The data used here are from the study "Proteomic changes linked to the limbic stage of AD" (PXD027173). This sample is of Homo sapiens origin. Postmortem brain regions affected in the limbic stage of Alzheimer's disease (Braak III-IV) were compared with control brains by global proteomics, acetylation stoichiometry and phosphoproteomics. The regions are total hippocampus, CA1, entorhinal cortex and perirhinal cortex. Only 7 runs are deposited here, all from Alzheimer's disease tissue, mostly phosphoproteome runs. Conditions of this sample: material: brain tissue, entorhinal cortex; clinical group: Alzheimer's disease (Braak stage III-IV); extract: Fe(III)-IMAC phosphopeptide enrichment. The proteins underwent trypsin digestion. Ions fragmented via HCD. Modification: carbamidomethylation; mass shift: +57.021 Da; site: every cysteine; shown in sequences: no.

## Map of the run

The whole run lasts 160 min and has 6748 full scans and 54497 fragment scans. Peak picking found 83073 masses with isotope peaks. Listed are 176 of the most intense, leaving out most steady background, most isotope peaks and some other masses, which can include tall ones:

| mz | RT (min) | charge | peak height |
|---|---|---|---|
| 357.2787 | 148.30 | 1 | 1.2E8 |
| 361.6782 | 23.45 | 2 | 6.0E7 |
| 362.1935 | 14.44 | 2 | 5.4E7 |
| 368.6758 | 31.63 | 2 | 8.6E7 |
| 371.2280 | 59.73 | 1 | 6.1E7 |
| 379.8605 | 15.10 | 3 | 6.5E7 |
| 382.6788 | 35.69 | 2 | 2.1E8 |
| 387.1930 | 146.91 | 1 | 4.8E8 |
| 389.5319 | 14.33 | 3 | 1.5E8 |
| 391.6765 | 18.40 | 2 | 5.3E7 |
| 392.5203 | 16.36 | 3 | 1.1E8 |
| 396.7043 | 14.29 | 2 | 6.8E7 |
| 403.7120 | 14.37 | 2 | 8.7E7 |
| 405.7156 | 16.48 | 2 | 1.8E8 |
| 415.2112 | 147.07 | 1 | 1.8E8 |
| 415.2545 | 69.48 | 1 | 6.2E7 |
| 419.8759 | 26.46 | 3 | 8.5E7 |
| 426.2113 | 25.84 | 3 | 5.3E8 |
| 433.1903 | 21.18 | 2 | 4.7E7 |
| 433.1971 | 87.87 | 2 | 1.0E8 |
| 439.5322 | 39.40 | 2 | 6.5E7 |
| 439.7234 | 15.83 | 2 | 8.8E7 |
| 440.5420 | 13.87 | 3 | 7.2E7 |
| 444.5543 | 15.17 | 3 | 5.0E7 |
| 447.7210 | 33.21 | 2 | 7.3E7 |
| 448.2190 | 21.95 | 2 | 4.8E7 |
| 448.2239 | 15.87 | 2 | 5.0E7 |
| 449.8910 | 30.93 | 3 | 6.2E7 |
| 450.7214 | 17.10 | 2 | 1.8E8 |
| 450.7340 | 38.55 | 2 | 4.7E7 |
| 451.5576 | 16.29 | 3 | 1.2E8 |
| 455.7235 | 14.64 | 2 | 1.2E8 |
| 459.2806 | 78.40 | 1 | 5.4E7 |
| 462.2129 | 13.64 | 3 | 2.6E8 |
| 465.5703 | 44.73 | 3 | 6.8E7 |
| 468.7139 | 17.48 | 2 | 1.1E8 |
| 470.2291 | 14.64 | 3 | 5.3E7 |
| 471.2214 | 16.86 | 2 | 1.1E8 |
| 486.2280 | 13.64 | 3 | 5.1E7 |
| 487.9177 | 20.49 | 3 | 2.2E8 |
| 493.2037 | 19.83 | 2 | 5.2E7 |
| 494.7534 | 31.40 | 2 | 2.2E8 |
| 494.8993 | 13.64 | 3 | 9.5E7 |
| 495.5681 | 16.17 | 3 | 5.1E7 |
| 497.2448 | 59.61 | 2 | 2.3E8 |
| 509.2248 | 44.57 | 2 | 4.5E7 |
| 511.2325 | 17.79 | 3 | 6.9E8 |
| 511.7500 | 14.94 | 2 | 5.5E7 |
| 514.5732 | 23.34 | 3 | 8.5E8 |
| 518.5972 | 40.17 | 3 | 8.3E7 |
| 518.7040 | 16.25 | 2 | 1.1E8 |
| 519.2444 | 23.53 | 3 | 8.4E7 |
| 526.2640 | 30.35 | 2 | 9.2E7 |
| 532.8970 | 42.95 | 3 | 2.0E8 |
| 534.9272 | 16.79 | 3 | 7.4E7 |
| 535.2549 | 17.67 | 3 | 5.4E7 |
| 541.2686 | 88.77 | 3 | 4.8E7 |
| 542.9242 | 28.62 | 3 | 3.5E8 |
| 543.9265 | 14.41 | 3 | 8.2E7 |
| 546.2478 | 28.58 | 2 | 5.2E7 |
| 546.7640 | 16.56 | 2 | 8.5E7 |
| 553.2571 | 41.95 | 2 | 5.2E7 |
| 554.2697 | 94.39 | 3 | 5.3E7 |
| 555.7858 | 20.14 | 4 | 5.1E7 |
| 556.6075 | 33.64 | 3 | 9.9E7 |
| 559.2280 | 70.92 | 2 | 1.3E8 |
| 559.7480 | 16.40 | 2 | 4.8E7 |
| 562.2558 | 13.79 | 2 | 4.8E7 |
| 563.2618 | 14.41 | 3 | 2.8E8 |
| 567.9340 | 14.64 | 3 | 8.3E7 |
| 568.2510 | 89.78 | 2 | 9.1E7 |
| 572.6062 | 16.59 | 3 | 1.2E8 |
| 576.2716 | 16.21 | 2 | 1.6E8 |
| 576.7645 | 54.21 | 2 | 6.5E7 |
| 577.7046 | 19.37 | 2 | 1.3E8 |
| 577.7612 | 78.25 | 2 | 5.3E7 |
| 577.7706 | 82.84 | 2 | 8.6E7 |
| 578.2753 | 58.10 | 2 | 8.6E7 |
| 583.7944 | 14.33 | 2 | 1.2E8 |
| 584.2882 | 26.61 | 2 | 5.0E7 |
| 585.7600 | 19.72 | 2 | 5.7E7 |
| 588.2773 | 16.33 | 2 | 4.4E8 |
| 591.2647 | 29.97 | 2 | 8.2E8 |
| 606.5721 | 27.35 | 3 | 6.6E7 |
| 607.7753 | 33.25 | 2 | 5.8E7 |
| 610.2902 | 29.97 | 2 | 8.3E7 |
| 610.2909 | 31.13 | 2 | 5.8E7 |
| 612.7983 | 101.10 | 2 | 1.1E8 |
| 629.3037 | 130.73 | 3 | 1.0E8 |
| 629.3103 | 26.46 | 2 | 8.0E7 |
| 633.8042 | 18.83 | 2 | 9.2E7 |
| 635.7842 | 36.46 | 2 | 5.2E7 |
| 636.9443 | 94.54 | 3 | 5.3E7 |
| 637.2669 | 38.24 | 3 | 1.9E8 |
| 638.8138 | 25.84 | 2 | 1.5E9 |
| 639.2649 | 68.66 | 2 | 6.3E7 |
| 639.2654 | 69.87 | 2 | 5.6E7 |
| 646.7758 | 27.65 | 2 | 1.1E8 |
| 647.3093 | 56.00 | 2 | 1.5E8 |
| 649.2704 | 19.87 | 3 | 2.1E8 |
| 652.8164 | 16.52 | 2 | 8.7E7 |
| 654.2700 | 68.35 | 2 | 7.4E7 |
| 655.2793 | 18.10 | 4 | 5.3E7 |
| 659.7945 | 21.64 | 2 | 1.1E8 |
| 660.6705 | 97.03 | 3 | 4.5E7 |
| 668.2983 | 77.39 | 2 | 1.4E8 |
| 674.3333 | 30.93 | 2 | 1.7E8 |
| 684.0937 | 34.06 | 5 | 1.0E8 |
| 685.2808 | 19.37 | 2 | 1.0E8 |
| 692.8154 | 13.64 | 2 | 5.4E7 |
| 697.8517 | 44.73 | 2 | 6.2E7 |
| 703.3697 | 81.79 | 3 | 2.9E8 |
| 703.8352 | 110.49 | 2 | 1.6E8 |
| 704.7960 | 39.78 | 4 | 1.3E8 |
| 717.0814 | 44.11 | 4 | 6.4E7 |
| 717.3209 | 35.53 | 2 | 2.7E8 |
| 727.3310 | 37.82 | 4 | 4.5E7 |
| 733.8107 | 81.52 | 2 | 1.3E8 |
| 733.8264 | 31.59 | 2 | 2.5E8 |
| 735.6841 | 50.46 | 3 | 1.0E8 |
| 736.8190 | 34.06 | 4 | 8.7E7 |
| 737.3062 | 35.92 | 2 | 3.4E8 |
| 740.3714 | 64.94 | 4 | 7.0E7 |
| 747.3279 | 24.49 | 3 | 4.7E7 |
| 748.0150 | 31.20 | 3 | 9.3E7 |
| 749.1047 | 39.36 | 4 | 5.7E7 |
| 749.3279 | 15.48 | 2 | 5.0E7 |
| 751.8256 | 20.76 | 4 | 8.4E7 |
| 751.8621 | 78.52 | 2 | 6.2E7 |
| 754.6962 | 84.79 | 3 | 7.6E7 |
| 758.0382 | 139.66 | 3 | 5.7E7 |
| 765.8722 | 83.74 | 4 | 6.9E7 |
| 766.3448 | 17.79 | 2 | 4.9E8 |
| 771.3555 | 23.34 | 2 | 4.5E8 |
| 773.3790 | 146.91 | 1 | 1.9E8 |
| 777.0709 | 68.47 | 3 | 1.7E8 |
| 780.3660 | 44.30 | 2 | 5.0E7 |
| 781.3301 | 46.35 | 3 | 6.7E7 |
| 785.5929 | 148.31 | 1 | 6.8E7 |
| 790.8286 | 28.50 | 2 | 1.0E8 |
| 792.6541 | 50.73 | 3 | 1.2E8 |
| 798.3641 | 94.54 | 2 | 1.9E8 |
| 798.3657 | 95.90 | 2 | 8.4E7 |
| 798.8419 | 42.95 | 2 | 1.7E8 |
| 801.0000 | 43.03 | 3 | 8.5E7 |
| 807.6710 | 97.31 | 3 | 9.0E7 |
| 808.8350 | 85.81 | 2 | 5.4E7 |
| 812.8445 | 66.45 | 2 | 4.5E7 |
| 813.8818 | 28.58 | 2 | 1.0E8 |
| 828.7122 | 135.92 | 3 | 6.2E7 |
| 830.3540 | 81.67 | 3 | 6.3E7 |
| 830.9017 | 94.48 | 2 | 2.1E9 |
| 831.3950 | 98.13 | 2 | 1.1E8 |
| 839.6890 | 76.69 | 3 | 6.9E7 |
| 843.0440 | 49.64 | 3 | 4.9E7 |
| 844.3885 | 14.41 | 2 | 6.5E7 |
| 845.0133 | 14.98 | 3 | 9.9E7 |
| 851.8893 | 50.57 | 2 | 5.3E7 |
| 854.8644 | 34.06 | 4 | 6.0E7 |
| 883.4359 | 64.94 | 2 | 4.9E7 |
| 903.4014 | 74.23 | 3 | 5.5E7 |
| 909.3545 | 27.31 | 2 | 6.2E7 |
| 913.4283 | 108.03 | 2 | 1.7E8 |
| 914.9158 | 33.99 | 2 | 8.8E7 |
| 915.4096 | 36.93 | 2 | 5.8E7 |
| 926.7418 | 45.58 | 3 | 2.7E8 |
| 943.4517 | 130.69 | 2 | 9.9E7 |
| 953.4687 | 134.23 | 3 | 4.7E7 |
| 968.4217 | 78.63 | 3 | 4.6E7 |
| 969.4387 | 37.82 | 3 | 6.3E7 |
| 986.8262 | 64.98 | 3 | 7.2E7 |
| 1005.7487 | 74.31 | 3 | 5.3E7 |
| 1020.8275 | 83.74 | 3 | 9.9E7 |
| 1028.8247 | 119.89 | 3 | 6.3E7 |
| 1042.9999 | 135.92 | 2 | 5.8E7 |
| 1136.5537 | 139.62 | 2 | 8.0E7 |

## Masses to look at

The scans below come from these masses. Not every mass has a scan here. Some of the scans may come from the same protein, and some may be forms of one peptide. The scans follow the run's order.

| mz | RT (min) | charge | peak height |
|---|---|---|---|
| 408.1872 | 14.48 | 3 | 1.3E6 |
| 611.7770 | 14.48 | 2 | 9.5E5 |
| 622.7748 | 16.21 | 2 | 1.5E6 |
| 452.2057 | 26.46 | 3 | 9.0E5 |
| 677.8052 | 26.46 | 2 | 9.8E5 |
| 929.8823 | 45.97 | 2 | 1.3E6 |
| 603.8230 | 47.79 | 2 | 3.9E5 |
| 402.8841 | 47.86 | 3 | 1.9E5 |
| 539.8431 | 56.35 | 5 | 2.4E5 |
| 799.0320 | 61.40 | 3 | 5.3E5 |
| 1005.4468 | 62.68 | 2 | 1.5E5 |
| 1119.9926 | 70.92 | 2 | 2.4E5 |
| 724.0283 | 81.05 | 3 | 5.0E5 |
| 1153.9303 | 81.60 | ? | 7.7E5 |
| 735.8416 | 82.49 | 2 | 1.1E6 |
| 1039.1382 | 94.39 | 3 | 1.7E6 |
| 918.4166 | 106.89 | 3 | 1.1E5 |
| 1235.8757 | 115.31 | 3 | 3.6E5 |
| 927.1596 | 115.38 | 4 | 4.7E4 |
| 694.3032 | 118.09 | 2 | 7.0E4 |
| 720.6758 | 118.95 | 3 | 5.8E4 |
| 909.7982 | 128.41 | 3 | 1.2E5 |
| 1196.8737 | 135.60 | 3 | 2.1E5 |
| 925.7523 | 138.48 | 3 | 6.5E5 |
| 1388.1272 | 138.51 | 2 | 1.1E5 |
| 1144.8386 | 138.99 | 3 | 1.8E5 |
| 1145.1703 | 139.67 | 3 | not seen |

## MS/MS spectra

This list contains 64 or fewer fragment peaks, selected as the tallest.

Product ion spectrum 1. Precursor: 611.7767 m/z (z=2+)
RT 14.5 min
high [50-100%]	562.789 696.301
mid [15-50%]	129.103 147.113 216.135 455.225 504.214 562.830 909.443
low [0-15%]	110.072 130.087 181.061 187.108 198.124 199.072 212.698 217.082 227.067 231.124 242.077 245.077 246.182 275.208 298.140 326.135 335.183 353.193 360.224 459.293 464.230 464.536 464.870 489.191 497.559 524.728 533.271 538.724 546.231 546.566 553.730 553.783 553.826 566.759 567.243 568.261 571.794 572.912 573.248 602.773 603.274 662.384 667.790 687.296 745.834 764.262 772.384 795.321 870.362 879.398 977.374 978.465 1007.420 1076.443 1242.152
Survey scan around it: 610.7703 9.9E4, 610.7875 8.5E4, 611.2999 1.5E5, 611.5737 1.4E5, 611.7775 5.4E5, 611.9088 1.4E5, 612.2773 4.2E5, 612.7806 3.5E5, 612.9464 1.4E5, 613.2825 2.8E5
Interpretation: SKHS(+79.97)EDVNVK (firm, 99%)
Source protein: Monocarboxylate transporter 2 (SLC16A7, O60669)
Fragment annotation: {"110.072": "H immonium", "129.103": "y1-H2O", "130.087": "y1-NH3", "147.113": "y1", "198.124": "b2-H2O", "216.135": "b2", "217.082": "internal ED-CO", "227.067": "internal ED-H2O", "245.077": "internal ED", "246.182": "y2", "335.183": "b3-H2O", "353.193": "b3", "360.224": "y3", "455.225": "y8-H3PO4^2+", "459.293": "y4", "489.191": "b8^2+", "504.214": "y8^2+", "538.724": "b9^2+", "562.789": "precursor-H3PO4^2+", "568.261": "y9^2+", "602.773": "precursor-H2O^2+", "603.274": "precursor-H2O^2+ M+1", "764.262": "b6", "772.384": "y7-H3PO4", "870.362": "y7", "879.398": "b8-H3PO4", "909.443": "y8-H3PO4", "977.374": "b8", "978.465": "b9-H3PO4", "1007.420": "y8", "1076.443": "b9"}

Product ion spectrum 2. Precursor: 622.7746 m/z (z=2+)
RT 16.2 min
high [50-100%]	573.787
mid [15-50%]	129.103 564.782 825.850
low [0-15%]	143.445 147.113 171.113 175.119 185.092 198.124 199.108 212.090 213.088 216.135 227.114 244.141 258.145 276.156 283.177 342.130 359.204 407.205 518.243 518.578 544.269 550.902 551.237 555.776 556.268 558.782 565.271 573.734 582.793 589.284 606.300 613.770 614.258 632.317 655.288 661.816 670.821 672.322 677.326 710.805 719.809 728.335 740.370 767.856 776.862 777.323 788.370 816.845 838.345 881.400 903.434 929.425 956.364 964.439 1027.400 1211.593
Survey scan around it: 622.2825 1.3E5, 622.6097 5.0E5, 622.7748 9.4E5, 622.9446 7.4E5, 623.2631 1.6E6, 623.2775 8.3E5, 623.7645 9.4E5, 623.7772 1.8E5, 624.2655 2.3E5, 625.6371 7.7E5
Interpretation: SRYPQSS(+79.97)PSR (fair, 75%) or SRYPQS(+79.97)SPSR (speculative, 20%)
The doubt is over which residue is modified.
Source protein: UPF0606 protein KIAA1549L (KIAA1549L, Q6ZVL6)
Fragment annotation (best match): {"175.119": "y1", "227.114": "b2-NH3", "244.141": "b2", "359.204": "y3", "407.205": "b3", "573.787": "precursor-H3PO4^2+", "613.770": "precursor-H2O^2+", "614.258": "precursor-NH3^2+", "632.317": "b5", "740.370": "y7-H3PO4", "788.370": "b7-H3PO4", "838.345": "y7", "903.434": "y8-H3PO4"}

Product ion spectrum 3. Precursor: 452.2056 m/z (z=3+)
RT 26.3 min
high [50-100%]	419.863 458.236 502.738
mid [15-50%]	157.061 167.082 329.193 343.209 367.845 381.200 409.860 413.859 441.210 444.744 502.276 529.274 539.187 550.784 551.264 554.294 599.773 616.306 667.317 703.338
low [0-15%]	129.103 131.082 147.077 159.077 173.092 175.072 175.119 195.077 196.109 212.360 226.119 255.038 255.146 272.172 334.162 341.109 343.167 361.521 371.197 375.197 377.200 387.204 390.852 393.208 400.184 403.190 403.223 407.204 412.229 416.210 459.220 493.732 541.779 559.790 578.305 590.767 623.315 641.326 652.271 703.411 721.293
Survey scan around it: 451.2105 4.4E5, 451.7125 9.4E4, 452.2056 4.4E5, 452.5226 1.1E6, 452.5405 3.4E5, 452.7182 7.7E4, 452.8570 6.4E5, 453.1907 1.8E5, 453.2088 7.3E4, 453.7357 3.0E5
Interpretation: KS(+79.97)DAGISSADAPR (firm, 99%)
Source protein: Leucine-rich repeat and immunoglobulin-like domain-containing nogo receptor-interacting protein 1 (LINGO1, Q96FE5)
Fragment annotation: {"175.119": "y1", "255.146": "y2-NH3", "272.172": "y2", "343.167": "y7-H2O^2+", "343.209": "y3", "441.210": "b5-H3PO4", "458.236": "y4", "529.274": "y5", "539.187": "b5", "554.294": "b6-H3PO4", "616.306": "y6", "641.326": "b7-H3PO4", "652.271": "b6", "703.338": "y7", "721.293": "b7-H2O"}

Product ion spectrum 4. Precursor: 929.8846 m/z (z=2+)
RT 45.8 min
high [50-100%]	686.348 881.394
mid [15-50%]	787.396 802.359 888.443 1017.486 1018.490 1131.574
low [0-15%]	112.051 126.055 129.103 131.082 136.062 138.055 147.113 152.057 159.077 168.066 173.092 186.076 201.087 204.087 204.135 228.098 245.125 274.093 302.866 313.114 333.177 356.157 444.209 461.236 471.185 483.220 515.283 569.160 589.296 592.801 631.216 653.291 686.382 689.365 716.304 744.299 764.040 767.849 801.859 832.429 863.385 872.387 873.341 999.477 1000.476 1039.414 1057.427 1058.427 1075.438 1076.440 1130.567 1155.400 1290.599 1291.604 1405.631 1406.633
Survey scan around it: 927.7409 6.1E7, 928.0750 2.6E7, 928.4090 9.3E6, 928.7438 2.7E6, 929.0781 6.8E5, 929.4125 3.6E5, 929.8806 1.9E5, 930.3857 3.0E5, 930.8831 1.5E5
Interpretation: SAS(+79.97)QDCIETTPGAQEGK (good, 95%)
Source protein: Amyloid-beta A4 precursor protein-binding family A member 2 (APBA2, Q99767)
Fragment annotation: {"129.103": "y1-H2O", "131.082": "a2", "147.113": "y1", "159.077": "b2", "204.135": "y2", "228.098": "b3-H3PO4", "333.177": "y3", "356.157": "b4-H3PO4", "444.209": "y4-NH3", "461.236": "y4", "471.185": "b5-H3PO4", "483.220": "internal PGAQE", "569.160": "b5", "589.296": "y6", "631.216": "b6-H3PO4", "686.348": "y7", "744.299": "b7-H3PO4", "787.396": "y8", "801.859": "y15-H3PO4^2+", "873.341": "b8-H3PO4", "888.443": "y9", "999.477": "y10-H2O", "1017.486": "y10", "1018.490": "y10 M+1", "1075.438": "b10-H3PO4", "1130.567": "y11", "1155.400": "b10-H2O", "1290.599": "y12", "1405.631": "y13"}

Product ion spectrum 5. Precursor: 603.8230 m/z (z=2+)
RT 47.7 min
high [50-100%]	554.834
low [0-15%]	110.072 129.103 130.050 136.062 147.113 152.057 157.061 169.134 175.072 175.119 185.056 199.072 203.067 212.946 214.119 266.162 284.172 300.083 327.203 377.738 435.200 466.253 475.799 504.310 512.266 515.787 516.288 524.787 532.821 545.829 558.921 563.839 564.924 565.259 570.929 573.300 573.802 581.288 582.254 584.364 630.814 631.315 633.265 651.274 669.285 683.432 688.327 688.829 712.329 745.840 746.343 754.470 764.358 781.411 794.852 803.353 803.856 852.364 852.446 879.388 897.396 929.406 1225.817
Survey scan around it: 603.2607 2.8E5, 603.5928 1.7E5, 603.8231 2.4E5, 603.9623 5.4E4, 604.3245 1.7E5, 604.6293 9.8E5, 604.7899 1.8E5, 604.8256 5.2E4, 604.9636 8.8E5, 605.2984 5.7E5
Interpretation: TGPVAVAS(+79.97)LRR (firm, 99%)
Source protein: UPF0606 protein KIAA1549L (KIAA1549L, Q6ZVL6)
Fragment annotation: {"175.119": "y1", "377.738": "y7-H3PO4^2+", "475.799": "y9-H3PO4^2+", "504.310": "y10-H3PO4^2+", "515.787": "y9-H2O^2+", "524.787": "y9^2+", "554.834": "precursor-H3PO4^2+", "584.364": "y5-H3PO4", "683.432": "y6-H3PO4", "754.470": "y7-H3PO4", "781.411": "y6", "852.446": "y7"}

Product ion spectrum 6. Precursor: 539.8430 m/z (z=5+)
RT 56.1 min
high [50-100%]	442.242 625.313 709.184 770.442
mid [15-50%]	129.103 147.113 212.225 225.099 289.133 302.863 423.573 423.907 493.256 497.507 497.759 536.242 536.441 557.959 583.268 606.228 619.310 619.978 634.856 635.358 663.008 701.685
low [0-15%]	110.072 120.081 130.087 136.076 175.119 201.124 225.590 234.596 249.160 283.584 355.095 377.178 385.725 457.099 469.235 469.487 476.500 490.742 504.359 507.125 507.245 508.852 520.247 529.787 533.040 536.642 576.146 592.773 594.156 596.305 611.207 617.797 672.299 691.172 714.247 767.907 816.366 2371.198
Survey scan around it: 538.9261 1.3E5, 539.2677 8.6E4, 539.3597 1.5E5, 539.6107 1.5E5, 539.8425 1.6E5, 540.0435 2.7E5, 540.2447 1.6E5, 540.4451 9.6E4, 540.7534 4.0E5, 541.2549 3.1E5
Interpretation: SHS(+79.97)DSDLSDHHEPICKPGLELNK (good, 95%)
Source protein: Protein phosphatase Slingshot homolog 2 (SSH2, Q76I76)
Fragment annotation: {"110.072": "H immonium", "129.103": "y1-H2O", "130.087": "y1-NH3", "147.113": "y1", "201.124": "internal LS", "225.099": "b2", "289.133": "internal CK", "355.095": "b6^2+", "385.725": "y7^2+", "423.573": "y11^3+", "423.907": "y11^3+ M+1", "476.500": "b12^3+", "507.125": "b4", "508.852": "b13^3+", "520.247": "precursor-H3PO4^5+", "529.787": "y9^2+", "536.242": "precursor-H2O^5+", "536.441": "precursor-NH3^5+", "536.642": "precursor-NH3^5+ M+1", "557.959": "y14^3+", "576.146": "b5-H2O", "594.156": "b5", "596.305": "y15^3+", "611.207": "b6-H3PO4", "625.313": "y16^3+", "634.856": "y11^2+", "663.008": "y17^3+", "691.172": "b6-H2O", "709.184": "b6", "714.247": "b12^2+", "767.907": "y13^2+", "770.442": "y7"}

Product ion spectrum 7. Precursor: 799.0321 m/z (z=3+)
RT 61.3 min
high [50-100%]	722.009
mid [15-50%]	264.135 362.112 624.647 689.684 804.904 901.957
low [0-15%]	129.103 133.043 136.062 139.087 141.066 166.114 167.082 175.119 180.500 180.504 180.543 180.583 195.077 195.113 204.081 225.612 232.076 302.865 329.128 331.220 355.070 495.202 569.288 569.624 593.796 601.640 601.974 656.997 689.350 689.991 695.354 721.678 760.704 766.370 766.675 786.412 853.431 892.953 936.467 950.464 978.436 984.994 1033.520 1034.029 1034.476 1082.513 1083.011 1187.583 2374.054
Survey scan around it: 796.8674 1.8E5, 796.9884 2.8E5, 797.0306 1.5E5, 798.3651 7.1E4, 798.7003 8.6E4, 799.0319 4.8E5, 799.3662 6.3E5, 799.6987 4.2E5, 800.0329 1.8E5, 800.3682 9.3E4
Interpretation: CAPPS(+79.97)PPPPVEPATQEEAERR (good, 90%)
Source protein: Centriole, cilia and spindle-associated protein (CCSAP, Q6IQ19)
Fragment annotation: {"133.043": "a1", "166.114": "y2^2+", "175.119": "y1", "204.081": "a2", "232.076": "b2", "329.128": "b3", "331.220": "y2", "362.112": "internal PPS(+79.97)", "495.202": "b5-H3PO4", "593.796": "y10^2+", "722.009": "y19^3+", "766.370": "precursor-H3PO4^3+", "804.904": "y14^2+", "853.431": "y15^2+", "892.953": "y16-H2O^2+", "901.957": "y16^2+", "936.467": "y17-H3PO4^2+", "984.994": "y18-H3PO4^2+", "1033.520": "y19-H3PO4^2+", "1034.029": "y19-H3PO4^2+ M+1", "1082.513": "y19^2+", "1083.011": "y19^2+ M+1"}

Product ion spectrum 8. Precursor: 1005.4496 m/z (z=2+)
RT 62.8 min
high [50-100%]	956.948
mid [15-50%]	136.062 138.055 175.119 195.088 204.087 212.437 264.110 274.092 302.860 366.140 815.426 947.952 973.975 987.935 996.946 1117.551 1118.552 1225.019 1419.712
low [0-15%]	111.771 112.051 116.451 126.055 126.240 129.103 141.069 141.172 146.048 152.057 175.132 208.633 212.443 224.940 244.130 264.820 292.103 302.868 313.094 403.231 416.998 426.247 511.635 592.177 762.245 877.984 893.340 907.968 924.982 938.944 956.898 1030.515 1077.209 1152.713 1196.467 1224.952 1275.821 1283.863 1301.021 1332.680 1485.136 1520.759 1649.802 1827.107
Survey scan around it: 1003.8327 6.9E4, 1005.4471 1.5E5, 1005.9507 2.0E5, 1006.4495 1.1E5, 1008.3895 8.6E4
Interpretation: GHS(+79.97)ETSTLSSQPSIDEVR (fair, 80%) or GHSET(+79.97)STLSSQPSIDEVR (speculative, 10%)
The doubt is over which residue is modified.
Source protein: UPF0606 protein KIAA1549L (KIAA1549L, Q6ZVL6)
Fragment annotation (best match): {"175.119": "y1", "195.088": "b2", "264.110": "b3-H3PO4", "403.231": "y3", "592.177": "b5", "762.245": "b7-H2O", "815.426": "y7", "893.340": "b8", "1030.515": "y9", "1117.551": "y10"}

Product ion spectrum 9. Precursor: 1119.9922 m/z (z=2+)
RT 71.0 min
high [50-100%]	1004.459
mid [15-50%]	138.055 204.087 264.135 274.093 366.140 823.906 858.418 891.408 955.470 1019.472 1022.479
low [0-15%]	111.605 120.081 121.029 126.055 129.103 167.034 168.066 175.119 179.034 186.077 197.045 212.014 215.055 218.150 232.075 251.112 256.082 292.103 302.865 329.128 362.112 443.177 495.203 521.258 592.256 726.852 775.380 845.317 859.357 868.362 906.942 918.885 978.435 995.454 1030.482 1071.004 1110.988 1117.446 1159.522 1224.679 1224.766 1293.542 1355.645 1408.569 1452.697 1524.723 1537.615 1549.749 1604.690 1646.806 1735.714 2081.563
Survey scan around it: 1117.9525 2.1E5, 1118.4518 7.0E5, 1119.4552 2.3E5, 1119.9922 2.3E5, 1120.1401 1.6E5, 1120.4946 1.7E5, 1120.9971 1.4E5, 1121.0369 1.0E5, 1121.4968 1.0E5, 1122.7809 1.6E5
Against scan 7, this peptide measures about 156.10 Da lighter. The peaks in common include that scan's b2, b3 and y1. Shifted by that mass, divided by the ion's charge: scan 7's y14^2+ to 726.852 (y13^2+ here), y15^2+ to 775.380 (y14^2+ here), y16^2+ to 823.906 (y15^2+ here), y19^2+ to 1004.459 (y18^2+ here).
Interpretation: CAPPS(+79.97)PPPPVEPATQEEAER (firm, 99%)
Source protein: Centriole, cilia and spindle-associated protein (CCSAP, Q6IQ19)
Fragment annotation: {"175.119": "y1", "232.075": "b2", "329.128": "b3", "362.112": "internal PPS(+79.97)", "495.203": "b5-H3PO4", "592.256": "b6-H3PO4", "726.852": "y13^2+", "775.380": "y14^2+", "823.906": "y15^2+", "858.418": "y16-H3PO4^2+", "906.942": "y17-H3PO4^2+", "955.470": "y18-H3PO4^2+", "995.454": "y18-H2O^2+", "1004.459": "y18^2+", "1030.482": "y9", "1071.004": "precursor-H3PO4^2+", "1110.988": "precursor-H2O^2+", "1159.522": "y10", "1355.645": "y12", "1452.697": "y13", "1549.749": "y14", "1646.806": "y15"}

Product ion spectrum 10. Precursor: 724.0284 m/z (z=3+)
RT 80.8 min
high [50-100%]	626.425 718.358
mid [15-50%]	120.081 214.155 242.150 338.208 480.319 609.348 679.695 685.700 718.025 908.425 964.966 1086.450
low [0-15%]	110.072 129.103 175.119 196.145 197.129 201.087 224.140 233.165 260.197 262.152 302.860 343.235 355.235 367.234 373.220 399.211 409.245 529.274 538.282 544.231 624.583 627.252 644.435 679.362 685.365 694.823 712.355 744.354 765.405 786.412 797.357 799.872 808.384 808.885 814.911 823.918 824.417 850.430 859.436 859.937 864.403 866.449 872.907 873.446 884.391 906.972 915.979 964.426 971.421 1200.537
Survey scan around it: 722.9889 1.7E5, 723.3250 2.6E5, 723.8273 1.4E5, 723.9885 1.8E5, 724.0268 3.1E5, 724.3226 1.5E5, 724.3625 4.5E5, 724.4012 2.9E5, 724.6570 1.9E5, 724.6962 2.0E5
Interpretation: QLLAEQVSSHITSS(+79.97)PLHSR (fair, 80%) or QLLAEQVSSHITS(+79.97)SPLHSR (speculative, 15%)
The doubt is over which residue is modified.
Source protein: Syntaxin-16 (STX16, O14662)
Fragment annotation (best match): {"110.072": "H immonium", "175.119": "y1", "201.087": "internal AE", "214.155": "a2", "224.140": "b2-H2O", "242.150": "b2", "262.152": "y2", "338.208": "b3-NH3", "355.235": "b3", "399.211": "y3", "409.245": "b4-NH3", "538.282": "b5-NH3", "609.348": "y5", "694.823": "y12^2+", "718.025": "precursor-H2O^3+", "718.358": "precursor-NH3^3+", "744.354": "y13^2+", "799.872": "y14-NH3^2+", "808.384": "y14^2+", "808.885": "y14^2+ M+1", "823.918": "y15-H3PO4^2+", "824.417": "y15-H3PO4^2+ M+1", "859.436": "y16-H3PO4^2+", "859.937": "y16-H3PO4^2+ M+1", "866.449": "y8-H3PO4", "872.907": "y15^2+", "908.425": "y16^2+", "915.979": "y17-H3PO4^2+", "964.426": "y8", "964.966": "y17^2+"}

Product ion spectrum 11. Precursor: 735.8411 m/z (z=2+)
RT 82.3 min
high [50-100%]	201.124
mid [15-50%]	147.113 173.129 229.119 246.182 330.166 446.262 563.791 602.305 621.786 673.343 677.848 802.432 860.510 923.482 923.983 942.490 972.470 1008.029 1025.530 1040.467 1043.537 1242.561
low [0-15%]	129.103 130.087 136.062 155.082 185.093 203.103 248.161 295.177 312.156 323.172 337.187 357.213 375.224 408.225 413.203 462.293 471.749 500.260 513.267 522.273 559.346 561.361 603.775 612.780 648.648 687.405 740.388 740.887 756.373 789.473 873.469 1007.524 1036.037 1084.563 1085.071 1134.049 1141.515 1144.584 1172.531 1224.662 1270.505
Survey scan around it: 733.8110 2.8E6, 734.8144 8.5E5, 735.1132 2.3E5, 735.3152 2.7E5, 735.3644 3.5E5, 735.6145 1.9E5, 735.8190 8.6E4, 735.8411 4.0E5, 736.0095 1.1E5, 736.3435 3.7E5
Interpretation: DITTS(+79.97)ADQIAEVK (firm, 99%)
Source protein: Protein phosphatase Slingshot homolog 2 (SSH2, Q76I76)
Fragment annotation: {"129.103": "y1-H2O", "130.087": "y1-NH3", "147.113": "y1", "185.093": "internal TT-H2O", "201.124": "a2", "203.103": "internal TT", "229.119": "b2", "246.182": "y2", "312.156": "b3-H2O", "330.166": "b3", "357.213": "y3-H2O", "375.224": "y3", "413.203": "b4-H2O", "446.262": "y4", "471.749": "y9-H3PO4^2+", "522.273": "y10-H3PO4^2+", "559.346": "y5", "612.780": "y11-H2O^2+", "621.786": "y11^2+", "687.405": "y6", "802.432": "y7", "873.469": "y8", "942.490": "y9-H3PO4", "1040.467": "y9", "1043.537": "y10-H3PO4", "1141.515": "y10", "1144.584": "y11-H3PO4", "1242.561": "y11"}

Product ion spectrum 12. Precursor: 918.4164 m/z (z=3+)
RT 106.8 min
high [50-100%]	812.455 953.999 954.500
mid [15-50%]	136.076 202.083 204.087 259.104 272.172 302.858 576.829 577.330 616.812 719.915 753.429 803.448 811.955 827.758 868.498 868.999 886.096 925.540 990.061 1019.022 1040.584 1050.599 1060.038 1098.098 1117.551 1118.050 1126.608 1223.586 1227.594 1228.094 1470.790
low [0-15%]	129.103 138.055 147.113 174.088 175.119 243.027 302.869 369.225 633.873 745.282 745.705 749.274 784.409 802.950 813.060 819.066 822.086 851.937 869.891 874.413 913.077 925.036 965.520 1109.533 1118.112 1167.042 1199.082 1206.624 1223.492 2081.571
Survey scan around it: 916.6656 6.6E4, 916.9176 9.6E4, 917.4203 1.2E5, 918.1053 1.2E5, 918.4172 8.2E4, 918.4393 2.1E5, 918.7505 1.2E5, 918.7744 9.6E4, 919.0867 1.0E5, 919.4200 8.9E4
Interpretation: NSGYDT(+79.97)EPEIIEETNIDRVPEPR (good, 90%)
Source protein: UPF0606 protein KIAA1549L (KIAA1549L, Q6ZVL6)
Fragment annotation: {"136.076": "Y immonium", "174.088": "a2", "175.119": "y1", "202.083": "b2", "259.104": "b3", "272.172": "y2", "749.274": "b7-H3PO4", "784.409": "y13^2+", "953.999": "y16^2+", "954.500": "y16^2+ M+1", "1060.038": "y18-H3PO4^2+", "1117.551": "y19-H3PO4^2+", "1118.050": "y19-H3PO4^2+ M+1", "1199.082": "y20-H3PO4^2+", "1227.594": "y21-H3PO4^2+", "1228.094": "y21-H3PO4^2+ M+1"}

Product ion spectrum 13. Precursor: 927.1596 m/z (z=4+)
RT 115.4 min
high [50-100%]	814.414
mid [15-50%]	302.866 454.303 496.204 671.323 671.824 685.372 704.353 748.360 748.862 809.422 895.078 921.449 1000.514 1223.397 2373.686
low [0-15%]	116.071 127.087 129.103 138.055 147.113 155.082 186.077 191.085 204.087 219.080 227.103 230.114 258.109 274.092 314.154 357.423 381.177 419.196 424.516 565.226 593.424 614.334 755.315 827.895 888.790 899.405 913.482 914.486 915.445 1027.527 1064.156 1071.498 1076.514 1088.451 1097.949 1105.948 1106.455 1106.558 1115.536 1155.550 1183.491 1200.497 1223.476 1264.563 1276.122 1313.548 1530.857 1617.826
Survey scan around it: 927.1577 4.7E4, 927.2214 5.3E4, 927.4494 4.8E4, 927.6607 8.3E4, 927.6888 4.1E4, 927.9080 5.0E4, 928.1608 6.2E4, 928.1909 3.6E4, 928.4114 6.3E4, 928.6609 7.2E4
Interpretation: MSLSMTSITSASEAS(+79.97)PEHGPEPGPEDSVEACPPIK (speculative, 35%) or MSLSMTS(+79.97)ITSASEASPEHGPEPGPEDSVEACPPIK (speculative, 15%) or MSLSMTSITS(+79.97)ASEASPEHGPEPGPEDSVEACPPIK (speculative, 10%) or MSLSMTSITSAS(+79.97)EASPEHGPEPGPEDSVEACPPIK (speculative, 10%)
The doubt is over which residue is modified.
Source protein: Amyloid-beta A4 precursor protein-binding family A member 2 (APBA2, Q99767), if the peptide is right
Fragment annotation (best match): {"129.103": "y1-H2O", "147.113": "y1", "191.085": "a2", "219.080": "b2", "314.154": "b3-H2O", "381.177": "internal GPEP", "419.196": "b4", "454.303": "y4", "496.204": "internal PGPED", "614.334": "y5", "671.323": "y12^2+", "671.824": "y12^2+ M+1", "685.372": "y6", "748.360": "y14^2+", "748.862": "y14^2+ M+1", "814.414": "y7", "913.482": "y8", "914.486": "y8 M+1", "1000.514": "y9", "1071.498": "y20^2+", "1105.948": "b21^2+", "1106.455": "b21^2+ M+1", "1115.536": "y10"}

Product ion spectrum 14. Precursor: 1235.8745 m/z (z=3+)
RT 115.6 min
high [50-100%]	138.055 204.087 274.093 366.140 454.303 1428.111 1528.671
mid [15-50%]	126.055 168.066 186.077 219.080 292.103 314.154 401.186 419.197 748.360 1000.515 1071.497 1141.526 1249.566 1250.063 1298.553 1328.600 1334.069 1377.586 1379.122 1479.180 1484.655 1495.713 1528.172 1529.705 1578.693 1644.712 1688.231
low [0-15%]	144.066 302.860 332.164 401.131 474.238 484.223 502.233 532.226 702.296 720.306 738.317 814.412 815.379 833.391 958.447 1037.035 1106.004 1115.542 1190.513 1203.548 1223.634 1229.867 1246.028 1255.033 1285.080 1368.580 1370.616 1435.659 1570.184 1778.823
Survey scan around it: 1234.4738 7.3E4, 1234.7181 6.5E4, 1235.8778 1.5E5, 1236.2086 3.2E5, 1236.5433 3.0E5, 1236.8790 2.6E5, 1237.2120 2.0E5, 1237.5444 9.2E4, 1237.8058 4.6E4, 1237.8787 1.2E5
Interpretation: MSLSMTSITSASEAS(+79.97)PEHGPEPGPEDSVEACPPIK (firm, 99%)
Source protein: Amyloid-beta A4 precursor protein-binding family A member 2 (APBA2, Q99767)
Fragment annotation: {"219.080": "b2", "314.154": "b3-H2O", "332.164": "b3", "401.186": "b4-H2O", "419.197": "b4", "454.303": "y4", "532.226": "b5-H2O", "720.306": "b7-H2O", "738.317": "b7", "748.360": "y14^2+", "814.412": "y7", "833.391": "b8-H2O", "958.447": "y18^2+", "1000.515": "y9", "1071.497": "y20^2+", "1106.004": "y21-H3PO4^2+", "1115.542": "y10", "1141.526": "y22-H3PO4^2+", "1190.513": "y22^2+", "1229.867": "precursor-H2O^3+", "1246.028": "y23-H2O^2+", "1249.566": "y24-H3PO4^2+", "1250.063": "y24-H3PO4^2+ M+1", "1255.033": "y23^2+", "1285.080": "y25-H3PO4^2+", "1298.553": "y24^2+", "1328.600": "y26-H3PO4^2+", "1334.069": "y25^2+", "1368.580": "y26-H2O^2+", "1377.586": "y26^2+", "1379.122": "y27-H3PO4^2+", "1428.111": "y27^2+", "1435.659": "y28-H3PO4^2+", "1479.180": "y29-H3PO4^2+", "1484.655": "y28^2+", "1495.713": "y14", "1528.172": "y29^2+", "1528.671": "y29^2+ M+1", "1529.705": "y30-H3PO4^2+", "1570.184": "y30-NH3^2+", "1578.693": "y30^2+", "1778.823": "y17"}

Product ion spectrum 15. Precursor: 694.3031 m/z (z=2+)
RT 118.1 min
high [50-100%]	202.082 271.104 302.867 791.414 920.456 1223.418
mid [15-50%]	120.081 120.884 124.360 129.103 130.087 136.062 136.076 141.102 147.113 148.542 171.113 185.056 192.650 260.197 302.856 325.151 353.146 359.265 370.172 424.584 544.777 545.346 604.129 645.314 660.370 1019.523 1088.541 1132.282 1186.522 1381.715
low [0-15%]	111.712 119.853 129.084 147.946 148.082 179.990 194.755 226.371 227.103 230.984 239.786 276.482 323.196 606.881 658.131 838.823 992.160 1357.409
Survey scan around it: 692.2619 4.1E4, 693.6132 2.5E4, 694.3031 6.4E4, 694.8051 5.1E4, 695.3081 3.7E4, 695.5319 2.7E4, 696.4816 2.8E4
Interpretation: SNS(+79.97)VEMDWVLK (firm, 99%)
Source protein: Heterogeneous nuclear ribonucleoprotein H2 (HNRNPH2, P55795)
Fragment annotation: {"129.103": "y1-H2O", "130.087": "y1-NH3", "147.113": "y1", "185.056": "b2-NH3", "202.082": "b2", "260.197": "y2", "271.104": "b3-H3PO4", "359.265": "y3", "370.172": "b4-H3PO4", "544.777": "y9-H3PO4^2+", "545.346": "y4", "645.314": "precursor-H3PO4^2+", "660.370": "y5", "791.414": "y6", "920.456": "y7", "1019.523": "y8", "1088.541": "y9-H3PO4", "1186.522": "y9"}

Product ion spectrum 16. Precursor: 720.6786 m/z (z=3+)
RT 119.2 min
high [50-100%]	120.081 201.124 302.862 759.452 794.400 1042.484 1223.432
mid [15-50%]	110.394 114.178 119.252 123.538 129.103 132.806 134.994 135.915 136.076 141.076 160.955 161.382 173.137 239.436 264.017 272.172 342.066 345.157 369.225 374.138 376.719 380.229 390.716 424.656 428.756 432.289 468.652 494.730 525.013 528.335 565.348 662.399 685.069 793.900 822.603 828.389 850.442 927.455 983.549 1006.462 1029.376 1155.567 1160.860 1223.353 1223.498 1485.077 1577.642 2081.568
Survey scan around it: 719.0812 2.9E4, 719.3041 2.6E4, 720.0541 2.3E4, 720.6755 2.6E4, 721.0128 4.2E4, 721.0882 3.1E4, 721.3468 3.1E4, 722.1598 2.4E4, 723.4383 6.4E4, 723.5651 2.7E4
Interpretation: FSQLPEM(+15.99)VMGS(+79.97)PPPPVPPR as its M+1 isotope (tentative, 45%) or FS(+79.97)QLPEMVM(+15.99)GSPPPPVPPR as its M+1 isotope (speculative, 30%) or FS(+79.97)QLPEM(+15.99)VMGSPPPPVPPR as its M+1 isotope (speculative, 15%)
The doubt is over which residue is modified.
Source protein: UPF0606 protein KIAA1549L (KIAA1549L, Q6ZVL6)
Fragment annotation (best match): {"120.081": "F immonium", "272.172": "y2", "345.157": "b3-H2O", "369.225": "y3", "374.138": "internal PEM(+15.99)", "380.229": "y7^2+", "428.756": "y8^2+", "565.348": "y5", "662.399": "y6", "759.452": "y7", "1577.642": "b14-NH3"}

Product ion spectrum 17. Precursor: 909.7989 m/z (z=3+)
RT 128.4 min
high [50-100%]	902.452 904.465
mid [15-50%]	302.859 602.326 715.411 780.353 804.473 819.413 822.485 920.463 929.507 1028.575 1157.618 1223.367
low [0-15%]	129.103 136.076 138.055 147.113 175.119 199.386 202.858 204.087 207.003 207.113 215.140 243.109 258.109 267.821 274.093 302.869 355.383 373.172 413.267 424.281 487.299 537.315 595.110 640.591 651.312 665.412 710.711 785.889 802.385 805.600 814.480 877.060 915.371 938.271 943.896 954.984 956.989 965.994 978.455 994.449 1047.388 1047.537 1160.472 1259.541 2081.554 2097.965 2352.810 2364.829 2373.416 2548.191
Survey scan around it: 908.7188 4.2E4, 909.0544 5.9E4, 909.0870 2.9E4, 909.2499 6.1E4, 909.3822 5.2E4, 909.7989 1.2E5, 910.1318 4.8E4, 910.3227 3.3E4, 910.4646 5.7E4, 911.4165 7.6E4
Interpretation: RT(+79.97)PSLALTPPQAEQEVDVLDVNVR (tentative, 50%) or RTPS(+79.97)LALTPPQAEQEVDVLDVNVR (tentative, 40%)
The doubt is over which residue is modified.
Source protein: Neurogenic locus notch homolog protein 2 (NOTCH2, Q04721)
Fragment annotation (best match): {"175.119": "y1", "215.140": "internal LT", "258.109": "internal EQ", "487.299": "y4", "537.315": "b5-H3PO4", "602.326": "y5", "651.312": "internal PPQAEQ", "715.411": "y6", "785.889": "b14^2+", "802.385": "b7-NH3", "814.480": "y7", "819.413": "b7", "822.485": "b8-H3PO4", "902.452": "b8-H2O", "904.465": "y16^2+", "920.463": "b8", "929.507": "y8", "954.984": "y17^2+", "1028.575": "y9", "1157.618": "y10"}

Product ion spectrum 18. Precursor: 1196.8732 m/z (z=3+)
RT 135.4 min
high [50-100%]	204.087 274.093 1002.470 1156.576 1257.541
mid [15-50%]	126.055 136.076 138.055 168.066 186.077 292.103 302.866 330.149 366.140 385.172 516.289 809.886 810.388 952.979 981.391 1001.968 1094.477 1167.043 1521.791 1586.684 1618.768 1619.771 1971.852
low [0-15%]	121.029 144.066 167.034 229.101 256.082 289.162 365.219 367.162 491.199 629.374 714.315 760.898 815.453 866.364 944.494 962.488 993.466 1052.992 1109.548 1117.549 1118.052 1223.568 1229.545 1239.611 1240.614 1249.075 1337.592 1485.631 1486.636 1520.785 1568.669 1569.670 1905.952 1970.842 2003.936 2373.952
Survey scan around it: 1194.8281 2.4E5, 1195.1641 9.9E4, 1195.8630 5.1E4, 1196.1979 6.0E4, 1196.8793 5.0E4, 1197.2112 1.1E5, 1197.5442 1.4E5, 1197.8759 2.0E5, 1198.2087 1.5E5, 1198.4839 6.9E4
Interpretation: RSDSYQEDIYPMTPGTEPALT(+79.97)PDEWLGGINR (good, 90%)
Source protein: Coronin-2B (CORO2B, Q9UQ03)
Fragment annotation: {"136.076": "Y immonium", "289.162": "y2", "330.149": "internal PMT", "366.140": "internal ALT(+79.97)", "385.172": "internal PGTE", "491.199": "b8^2+", "516.289": "y5", "629.374": "y6", "760.898": "y14-H3PO4^2+", "809.886": "y14^2+", "810.388": "y14^2+ M+1", "815.453": "y7", "866.364": "b7", "944.494": "y8", "952.979": "y18-H3PO4^2+", "981.391": "b8", "1001.968": "y18^2+", "1002.470": "y18^2+ M+1", "1094.477": "b9", "1117.549": "y21-H3PO4^2+", "1118.052": "y21-H3PO4^2+ M+1", "1156.576": "y10", "1229.545": "a10", "1239.611": "y11-H3PO4", "1240.614": "y11-H3PO4 M+1", "1257.541": "b10", "1337.592": "y11", "1485.631": "b12", "1486.636": "b12 M+1", "1520.785": "y14-H3PO4", "1521.791": "y14-H3PO4 M+1", "1568.669": "b13-H2O", "1569.670": "b13-H2O M+1", "1586.684": "b13", "1618.768": "y14", "1619.771": "y14 M+1", "1970.842": "b17", "1971.852": "b17 M+1"}

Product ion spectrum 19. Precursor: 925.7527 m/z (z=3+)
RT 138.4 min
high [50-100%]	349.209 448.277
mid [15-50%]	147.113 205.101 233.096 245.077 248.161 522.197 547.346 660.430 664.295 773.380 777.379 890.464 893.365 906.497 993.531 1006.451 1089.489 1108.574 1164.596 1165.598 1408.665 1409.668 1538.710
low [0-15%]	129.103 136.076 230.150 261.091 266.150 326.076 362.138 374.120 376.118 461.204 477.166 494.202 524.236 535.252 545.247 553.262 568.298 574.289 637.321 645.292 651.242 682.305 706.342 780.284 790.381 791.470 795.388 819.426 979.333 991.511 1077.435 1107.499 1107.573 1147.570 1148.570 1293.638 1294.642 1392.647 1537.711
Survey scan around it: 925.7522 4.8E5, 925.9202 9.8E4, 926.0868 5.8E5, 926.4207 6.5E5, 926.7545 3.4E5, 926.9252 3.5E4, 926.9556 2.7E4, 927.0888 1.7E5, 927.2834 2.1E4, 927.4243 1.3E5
Interpretation: ASS(+79.97)PVEELLTMEDEGNSDMLVVTTK (fair, 80%) or AS(+79.97)SPVEELLTMEDEGNSDMLVVTTK (speculative, 20%)
The doubt is over which residue is modified.
Source protein: Tax1-binding protein 1 (TAX1BP1, Q86VP1)
Fragment annotation (best match): {"129.103": "y1-H2O", "147.113": "y1", "205.101": "internal TM-CO", "230.150": "y2-H2O", "233.096": "internal TM", "245.077": "internal ED", "248.161": "y2", "261.091": "internal ME", "326.076": "b3", "349.209": "y3", "362.138": "internal TME", "374.120": "internal EDE", "376.118": "internal MED", "448.277": "y4", "477.166": "internal TMED", "494.202": "a5", "522.197": "b5", "547.346": "y5", "553.262": "b6-H3PO4", "568.298": "internal PVEEL", "574.289": "y11-NH3^2+", "651.242": "b6", "660.430": "y6", "682.305": "b7-H3PO4", "780.284": "b7", "791.470": "y7", "795.388": "b8-H3PO4", "893.365": "b8", "906.497": "y8", "993.531": "y9", "1006.451": "b9", "1089.489": "b10-H2O", "1107.499": "b10", "1107.573": "y10", "1108.574": "y10 M+1", "1147.570": "y11-NH3", "1148.570": "y11-NH3 M+1", "1164.596": "y11", "1165.598": "y11 M+1", "1293.638": "y12", "1294.642": "y12 M+1", "1408.665": "y13", "1409.668": "y13 M+1", "1537.711": "y14"}

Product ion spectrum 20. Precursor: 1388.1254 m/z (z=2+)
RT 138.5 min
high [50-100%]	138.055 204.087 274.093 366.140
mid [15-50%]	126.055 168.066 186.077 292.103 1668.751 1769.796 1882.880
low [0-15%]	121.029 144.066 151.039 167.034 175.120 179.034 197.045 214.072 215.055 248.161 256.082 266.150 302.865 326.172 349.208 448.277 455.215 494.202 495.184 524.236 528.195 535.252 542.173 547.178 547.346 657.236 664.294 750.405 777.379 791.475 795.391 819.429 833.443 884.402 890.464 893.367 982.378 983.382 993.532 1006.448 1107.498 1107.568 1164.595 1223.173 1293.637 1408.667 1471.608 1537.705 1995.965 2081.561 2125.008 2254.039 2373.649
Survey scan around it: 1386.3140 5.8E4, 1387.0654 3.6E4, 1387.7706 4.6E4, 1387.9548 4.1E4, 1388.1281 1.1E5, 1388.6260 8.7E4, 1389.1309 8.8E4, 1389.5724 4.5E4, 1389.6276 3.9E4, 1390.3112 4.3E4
Interpretation: ASS(+79.97)PVEELLTMEDEGNSDMLVVTTK (fair, 75%) or AS(+79.97)SPVEELLTMEDEGNSDMLVVTTK (speculative, 20%)
The doubt is over which residue is modified.
Source protein: Tax1-binding protein 1 (TAX1BP1, Q86VP1)
Fragment annotation (best match): {"248.161": "y2", "326.172": "internal PVE", "349.208": "y3", "448.277": "y4", "455.215": "internal PVEE", "547.346": "y5", "791.475": "y7", "795.391": "b8-H3PO4", "893.367": "b8", "993.532": "y9", "1006.448": "b9", "1107.498": "b10", "1107.568": "y10", "1164.595": "y11", "1293.637": "y12", "1408.667": "y13", "1537.705": "y14", "1668.751": "y15", "1769.796": "y16", "1882.880": "y17", "1995.965": "y18", "2125.008": "y19", "2254.039": "y20"}

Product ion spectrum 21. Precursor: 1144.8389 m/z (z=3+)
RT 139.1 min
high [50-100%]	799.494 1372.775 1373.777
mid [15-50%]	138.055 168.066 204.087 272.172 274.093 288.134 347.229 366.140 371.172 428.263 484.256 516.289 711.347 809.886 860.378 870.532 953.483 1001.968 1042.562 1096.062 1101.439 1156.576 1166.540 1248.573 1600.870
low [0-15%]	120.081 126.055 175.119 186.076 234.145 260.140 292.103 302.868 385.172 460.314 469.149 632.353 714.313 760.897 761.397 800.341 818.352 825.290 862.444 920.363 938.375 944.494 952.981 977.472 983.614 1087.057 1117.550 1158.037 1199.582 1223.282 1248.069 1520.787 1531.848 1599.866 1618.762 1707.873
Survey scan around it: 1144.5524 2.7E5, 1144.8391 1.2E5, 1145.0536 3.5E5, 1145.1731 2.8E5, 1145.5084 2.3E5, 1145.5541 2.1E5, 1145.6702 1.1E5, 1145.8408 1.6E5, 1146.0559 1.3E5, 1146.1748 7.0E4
Compared with scan 18, this peptide measures about 156.10 Da lighter. The peaks in common include that scan's y5, y8, y10, y14, y14^2+ and y18^2+. Moved by the same mass: scan 18's b8 to 825.290 (b7 here), b9 to 938.375 (b8 here), b10 to 1101.439 (b9 here).
Interpretation: SDSYQEDIYPMTPGTEPALT(+79.97)PDEWLGGINR (good, 90%)
Source protein: Coronin-2B (CORO2B, Q9UQ03)
Fragment annotation: {"175.119": "y1", "366.140": "internal ALT(+79.97)", "385.172": "internal PGTE", "516.289": "y5", "760.897": "y14-H3PO4^2+", "761.397": "y14-H3PO4^2+ M+1", "809.886": "y14^2+", "825.290": "b7", "920.363": "b8-H2O", "938.375": "b8", "944.494": "y8", "952.981": "y18-H3PO4^2+", "953.483": "y18-H3PO4^2+ M+1", "1001.968": "y18^2+", "1101.439": "b9", "1117.550": "y21-H3PO4^2+", "1156.576": "y10", "1166.540": "y21^2+", "1248.069": "y22^2+", "1248.573": "y22^2+ M+1", "1520.787": "y14-H3PO4", "1618.762": "y14"}

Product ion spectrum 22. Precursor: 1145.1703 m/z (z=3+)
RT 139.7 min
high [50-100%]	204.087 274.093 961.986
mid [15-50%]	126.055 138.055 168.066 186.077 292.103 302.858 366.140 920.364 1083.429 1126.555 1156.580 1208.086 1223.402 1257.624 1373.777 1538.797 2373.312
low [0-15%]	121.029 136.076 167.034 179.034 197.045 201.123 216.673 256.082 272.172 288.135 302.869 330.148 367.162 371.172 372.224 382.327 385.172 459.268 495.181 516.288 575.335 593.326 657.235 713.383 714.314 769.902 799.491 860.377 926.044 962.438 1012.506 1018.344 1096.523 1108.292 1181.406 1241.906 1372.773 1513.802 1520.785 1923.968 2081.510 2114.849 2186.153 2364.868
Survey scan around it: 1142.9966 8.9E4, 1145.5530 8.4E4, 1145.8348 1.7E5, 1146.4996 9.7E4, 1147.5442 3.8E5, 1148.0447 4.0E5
Interpretation: S(+79.97)DSYQEDIYPMTPGTEPALTPDEWLGGINR as its M+1 isotope (fair, 70%) or SDS(+79.97)YQEDIYPMTPGTEPALTPDEWLGGINR as its M+1 isotope (speculative, 20%)
The doubt is over which residue is modified.
Source protein: Coronin-2B (CORO2B, Q9UQ03)
Fragment annotation (best match): {"136.076": "Y immonium", "330.148": "internal PMT", "385.172": "internal PGTE", "459.268": "y4", "516.288": "y5", "769.902": "y14^2+", "920.364": "b8-H3PO4", "961.986": "y18^2+", "1012.506": "y19^2+", "1018.344": "b8", "1083.429": "b9-H3PO4", "1126.555": "y21^2+", "1156.580": "y10", "1181.406": "b9", "1208.086": "y22^2+", "1257.624": "y11", "1520.785": "y14-H2O", "1538.797": "y14"}

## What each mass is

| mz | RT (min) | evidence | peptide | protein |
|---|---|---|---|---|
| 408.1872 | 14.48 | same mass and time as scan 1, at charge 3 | SKHS(+79.97)EDVNVK | SLC16A7 |
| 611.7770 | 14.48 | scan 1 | SKHS(+79.97)EDVNVK | SLC16A7 |
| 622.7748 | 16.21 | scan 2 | SRYPQSS(+79.97)PSR (site uncertain) | KIAA1549L |
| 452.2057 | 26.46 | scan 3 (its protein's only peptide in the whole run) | KS(+79.97)DAGISSADAPR | LINGO1 (rests on one peptide) |
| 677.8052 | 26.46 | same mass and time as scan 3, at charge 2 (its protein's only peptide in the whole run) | KS(+79.97)DAGISSADAPR | LINGO1 (rests on one peptide) |
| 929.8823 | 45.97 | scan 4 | SAS(+79.97)QDCIETTPGAQEGK | APBA2 |
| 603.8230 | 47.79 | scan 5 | TGPVAVAS(+79.97)LRR | KIAA1549L |
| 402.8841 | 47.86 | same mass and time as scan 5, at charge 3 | TGPVAVAS(+79.97)LRR | KIAA1549L |
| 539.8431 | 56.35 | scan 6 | SHS(+79.97)DSDLSDHHEPICKPGLELNK | SSH2 |
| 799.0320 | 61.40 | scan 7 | CAPPS(+79.97)PPPPVEPATQEEAERR | CCSAP |
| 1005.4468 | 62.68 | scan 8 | GHS(+79.97)ETSTLSSQPSIDEVR (site uncertain) | KIAA1549L |
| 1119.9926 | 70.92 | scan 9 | CAPPS(+79.97)PPPPVEPATQEEAER | CCSAP |
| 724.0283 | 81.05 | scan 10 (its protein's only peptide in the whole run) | QLLAEQVSSHITSS(+79.97)PLHSR (site uncertain) | STX16 (rests on one peptide) |
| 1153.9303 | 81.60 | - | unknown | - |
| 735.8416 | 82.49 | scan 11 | DITTS(+79.97)ADQIAEVK | SSH2 |
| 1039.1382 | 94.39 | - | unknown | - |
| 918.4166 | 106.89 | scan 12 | NSGYDT(+79.97)EPEIIEETNIDRVPEPR | KIAA1549L |
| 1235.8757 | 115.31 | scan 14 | MSLSMTSITSASEAS(+79.97)PEHGPEPGPEDSVEACPPIK | APBA2 |
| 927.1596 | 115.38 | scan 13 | MSLSMTSITSASEAS(+79.97)PEHGPEPGPEDSVEACPPIK (only a guess) | APBA2, if the peptide is right |
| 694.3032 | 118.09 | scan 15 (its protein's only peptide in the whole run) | SNS(+79.97)VEMDWVLK | HNRNPH2 (rests on one peptide) |
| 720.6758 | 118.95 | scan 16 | FSQLPEM(+15.99)VMGS(+79.97)PPPPVPPR as its M+1 isotope (site uncertain) | KIAA1549L |
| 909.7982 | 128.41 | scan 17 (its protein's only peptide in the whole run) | RT(+79.97)PSLALTPPQAEQEVDVLDVNVR (site uncertain) | NOTCH2 (rests on one peptide) |
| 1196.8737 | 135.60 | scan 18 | RSDSYQEDIYPMTPGTEPALT(+79.97)PDEWLGGINR | CORO2B |
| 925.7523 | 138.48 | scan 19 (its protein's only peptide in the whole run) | ASS(+79.97)PVEELLTMEDEGNSDMLVVTTK (site uncertain) | TAX1BP1 (rests on one peptide) |
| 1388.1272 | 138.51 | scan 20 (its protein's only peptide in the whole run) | ASS(+79.97)PVEELLTMEDEGNSDMLVVTTK (site uncertain) | TAX1BP1 (rests on one peptide) |
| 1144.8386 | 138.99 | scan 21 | SDSYQEDIYPMTPGTEPALT(+79.97)PDEWLGGINR | CORO2B |
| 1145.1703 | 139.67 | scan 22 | S(+79.97)DSYQEDIYPMTPGTEPALTPDEWLGGINR as its M+1 isotope (site uncertain) | CORO2B |

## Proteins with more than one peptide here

- Scans 2, 5, 8, 12 and 16: 5 peptides of UPF0606 protein KIAA1549L (KIAA1549L, Q6ZVL6). These scans cover residues 1502-1524, 1534-1551, 1627-1656 and 1769-1778 of its 1849 residues.
- Scans 4 and 14: 2 peptides of Amyloid-beta A4 precursor protein-binding family A member 2 (APBA2, Q99767). These scans cover residues 235-269 and 478-494 of its 749 residues. Scan 13 may belong here too.
- Scans 6 and 11: 2 peptides of Protein phosphatase Slingshot homolog 2 (SSH2, Q76I76). These scans cover residues 459-481 and 483-495 of its 1423 residues.
- Scans 7 and 9: 2 peptides of Centriole, cilia and spindle-associated protein (CCSAP, Q6IQ19). These scans cover residues 76-96 of its 270 residues.
- Scans 18, 21 and 22: 2 peptides of Coronin-2B (CORO2B, Q9UQ03). These scans cover residues 360-390 of its 480 residues.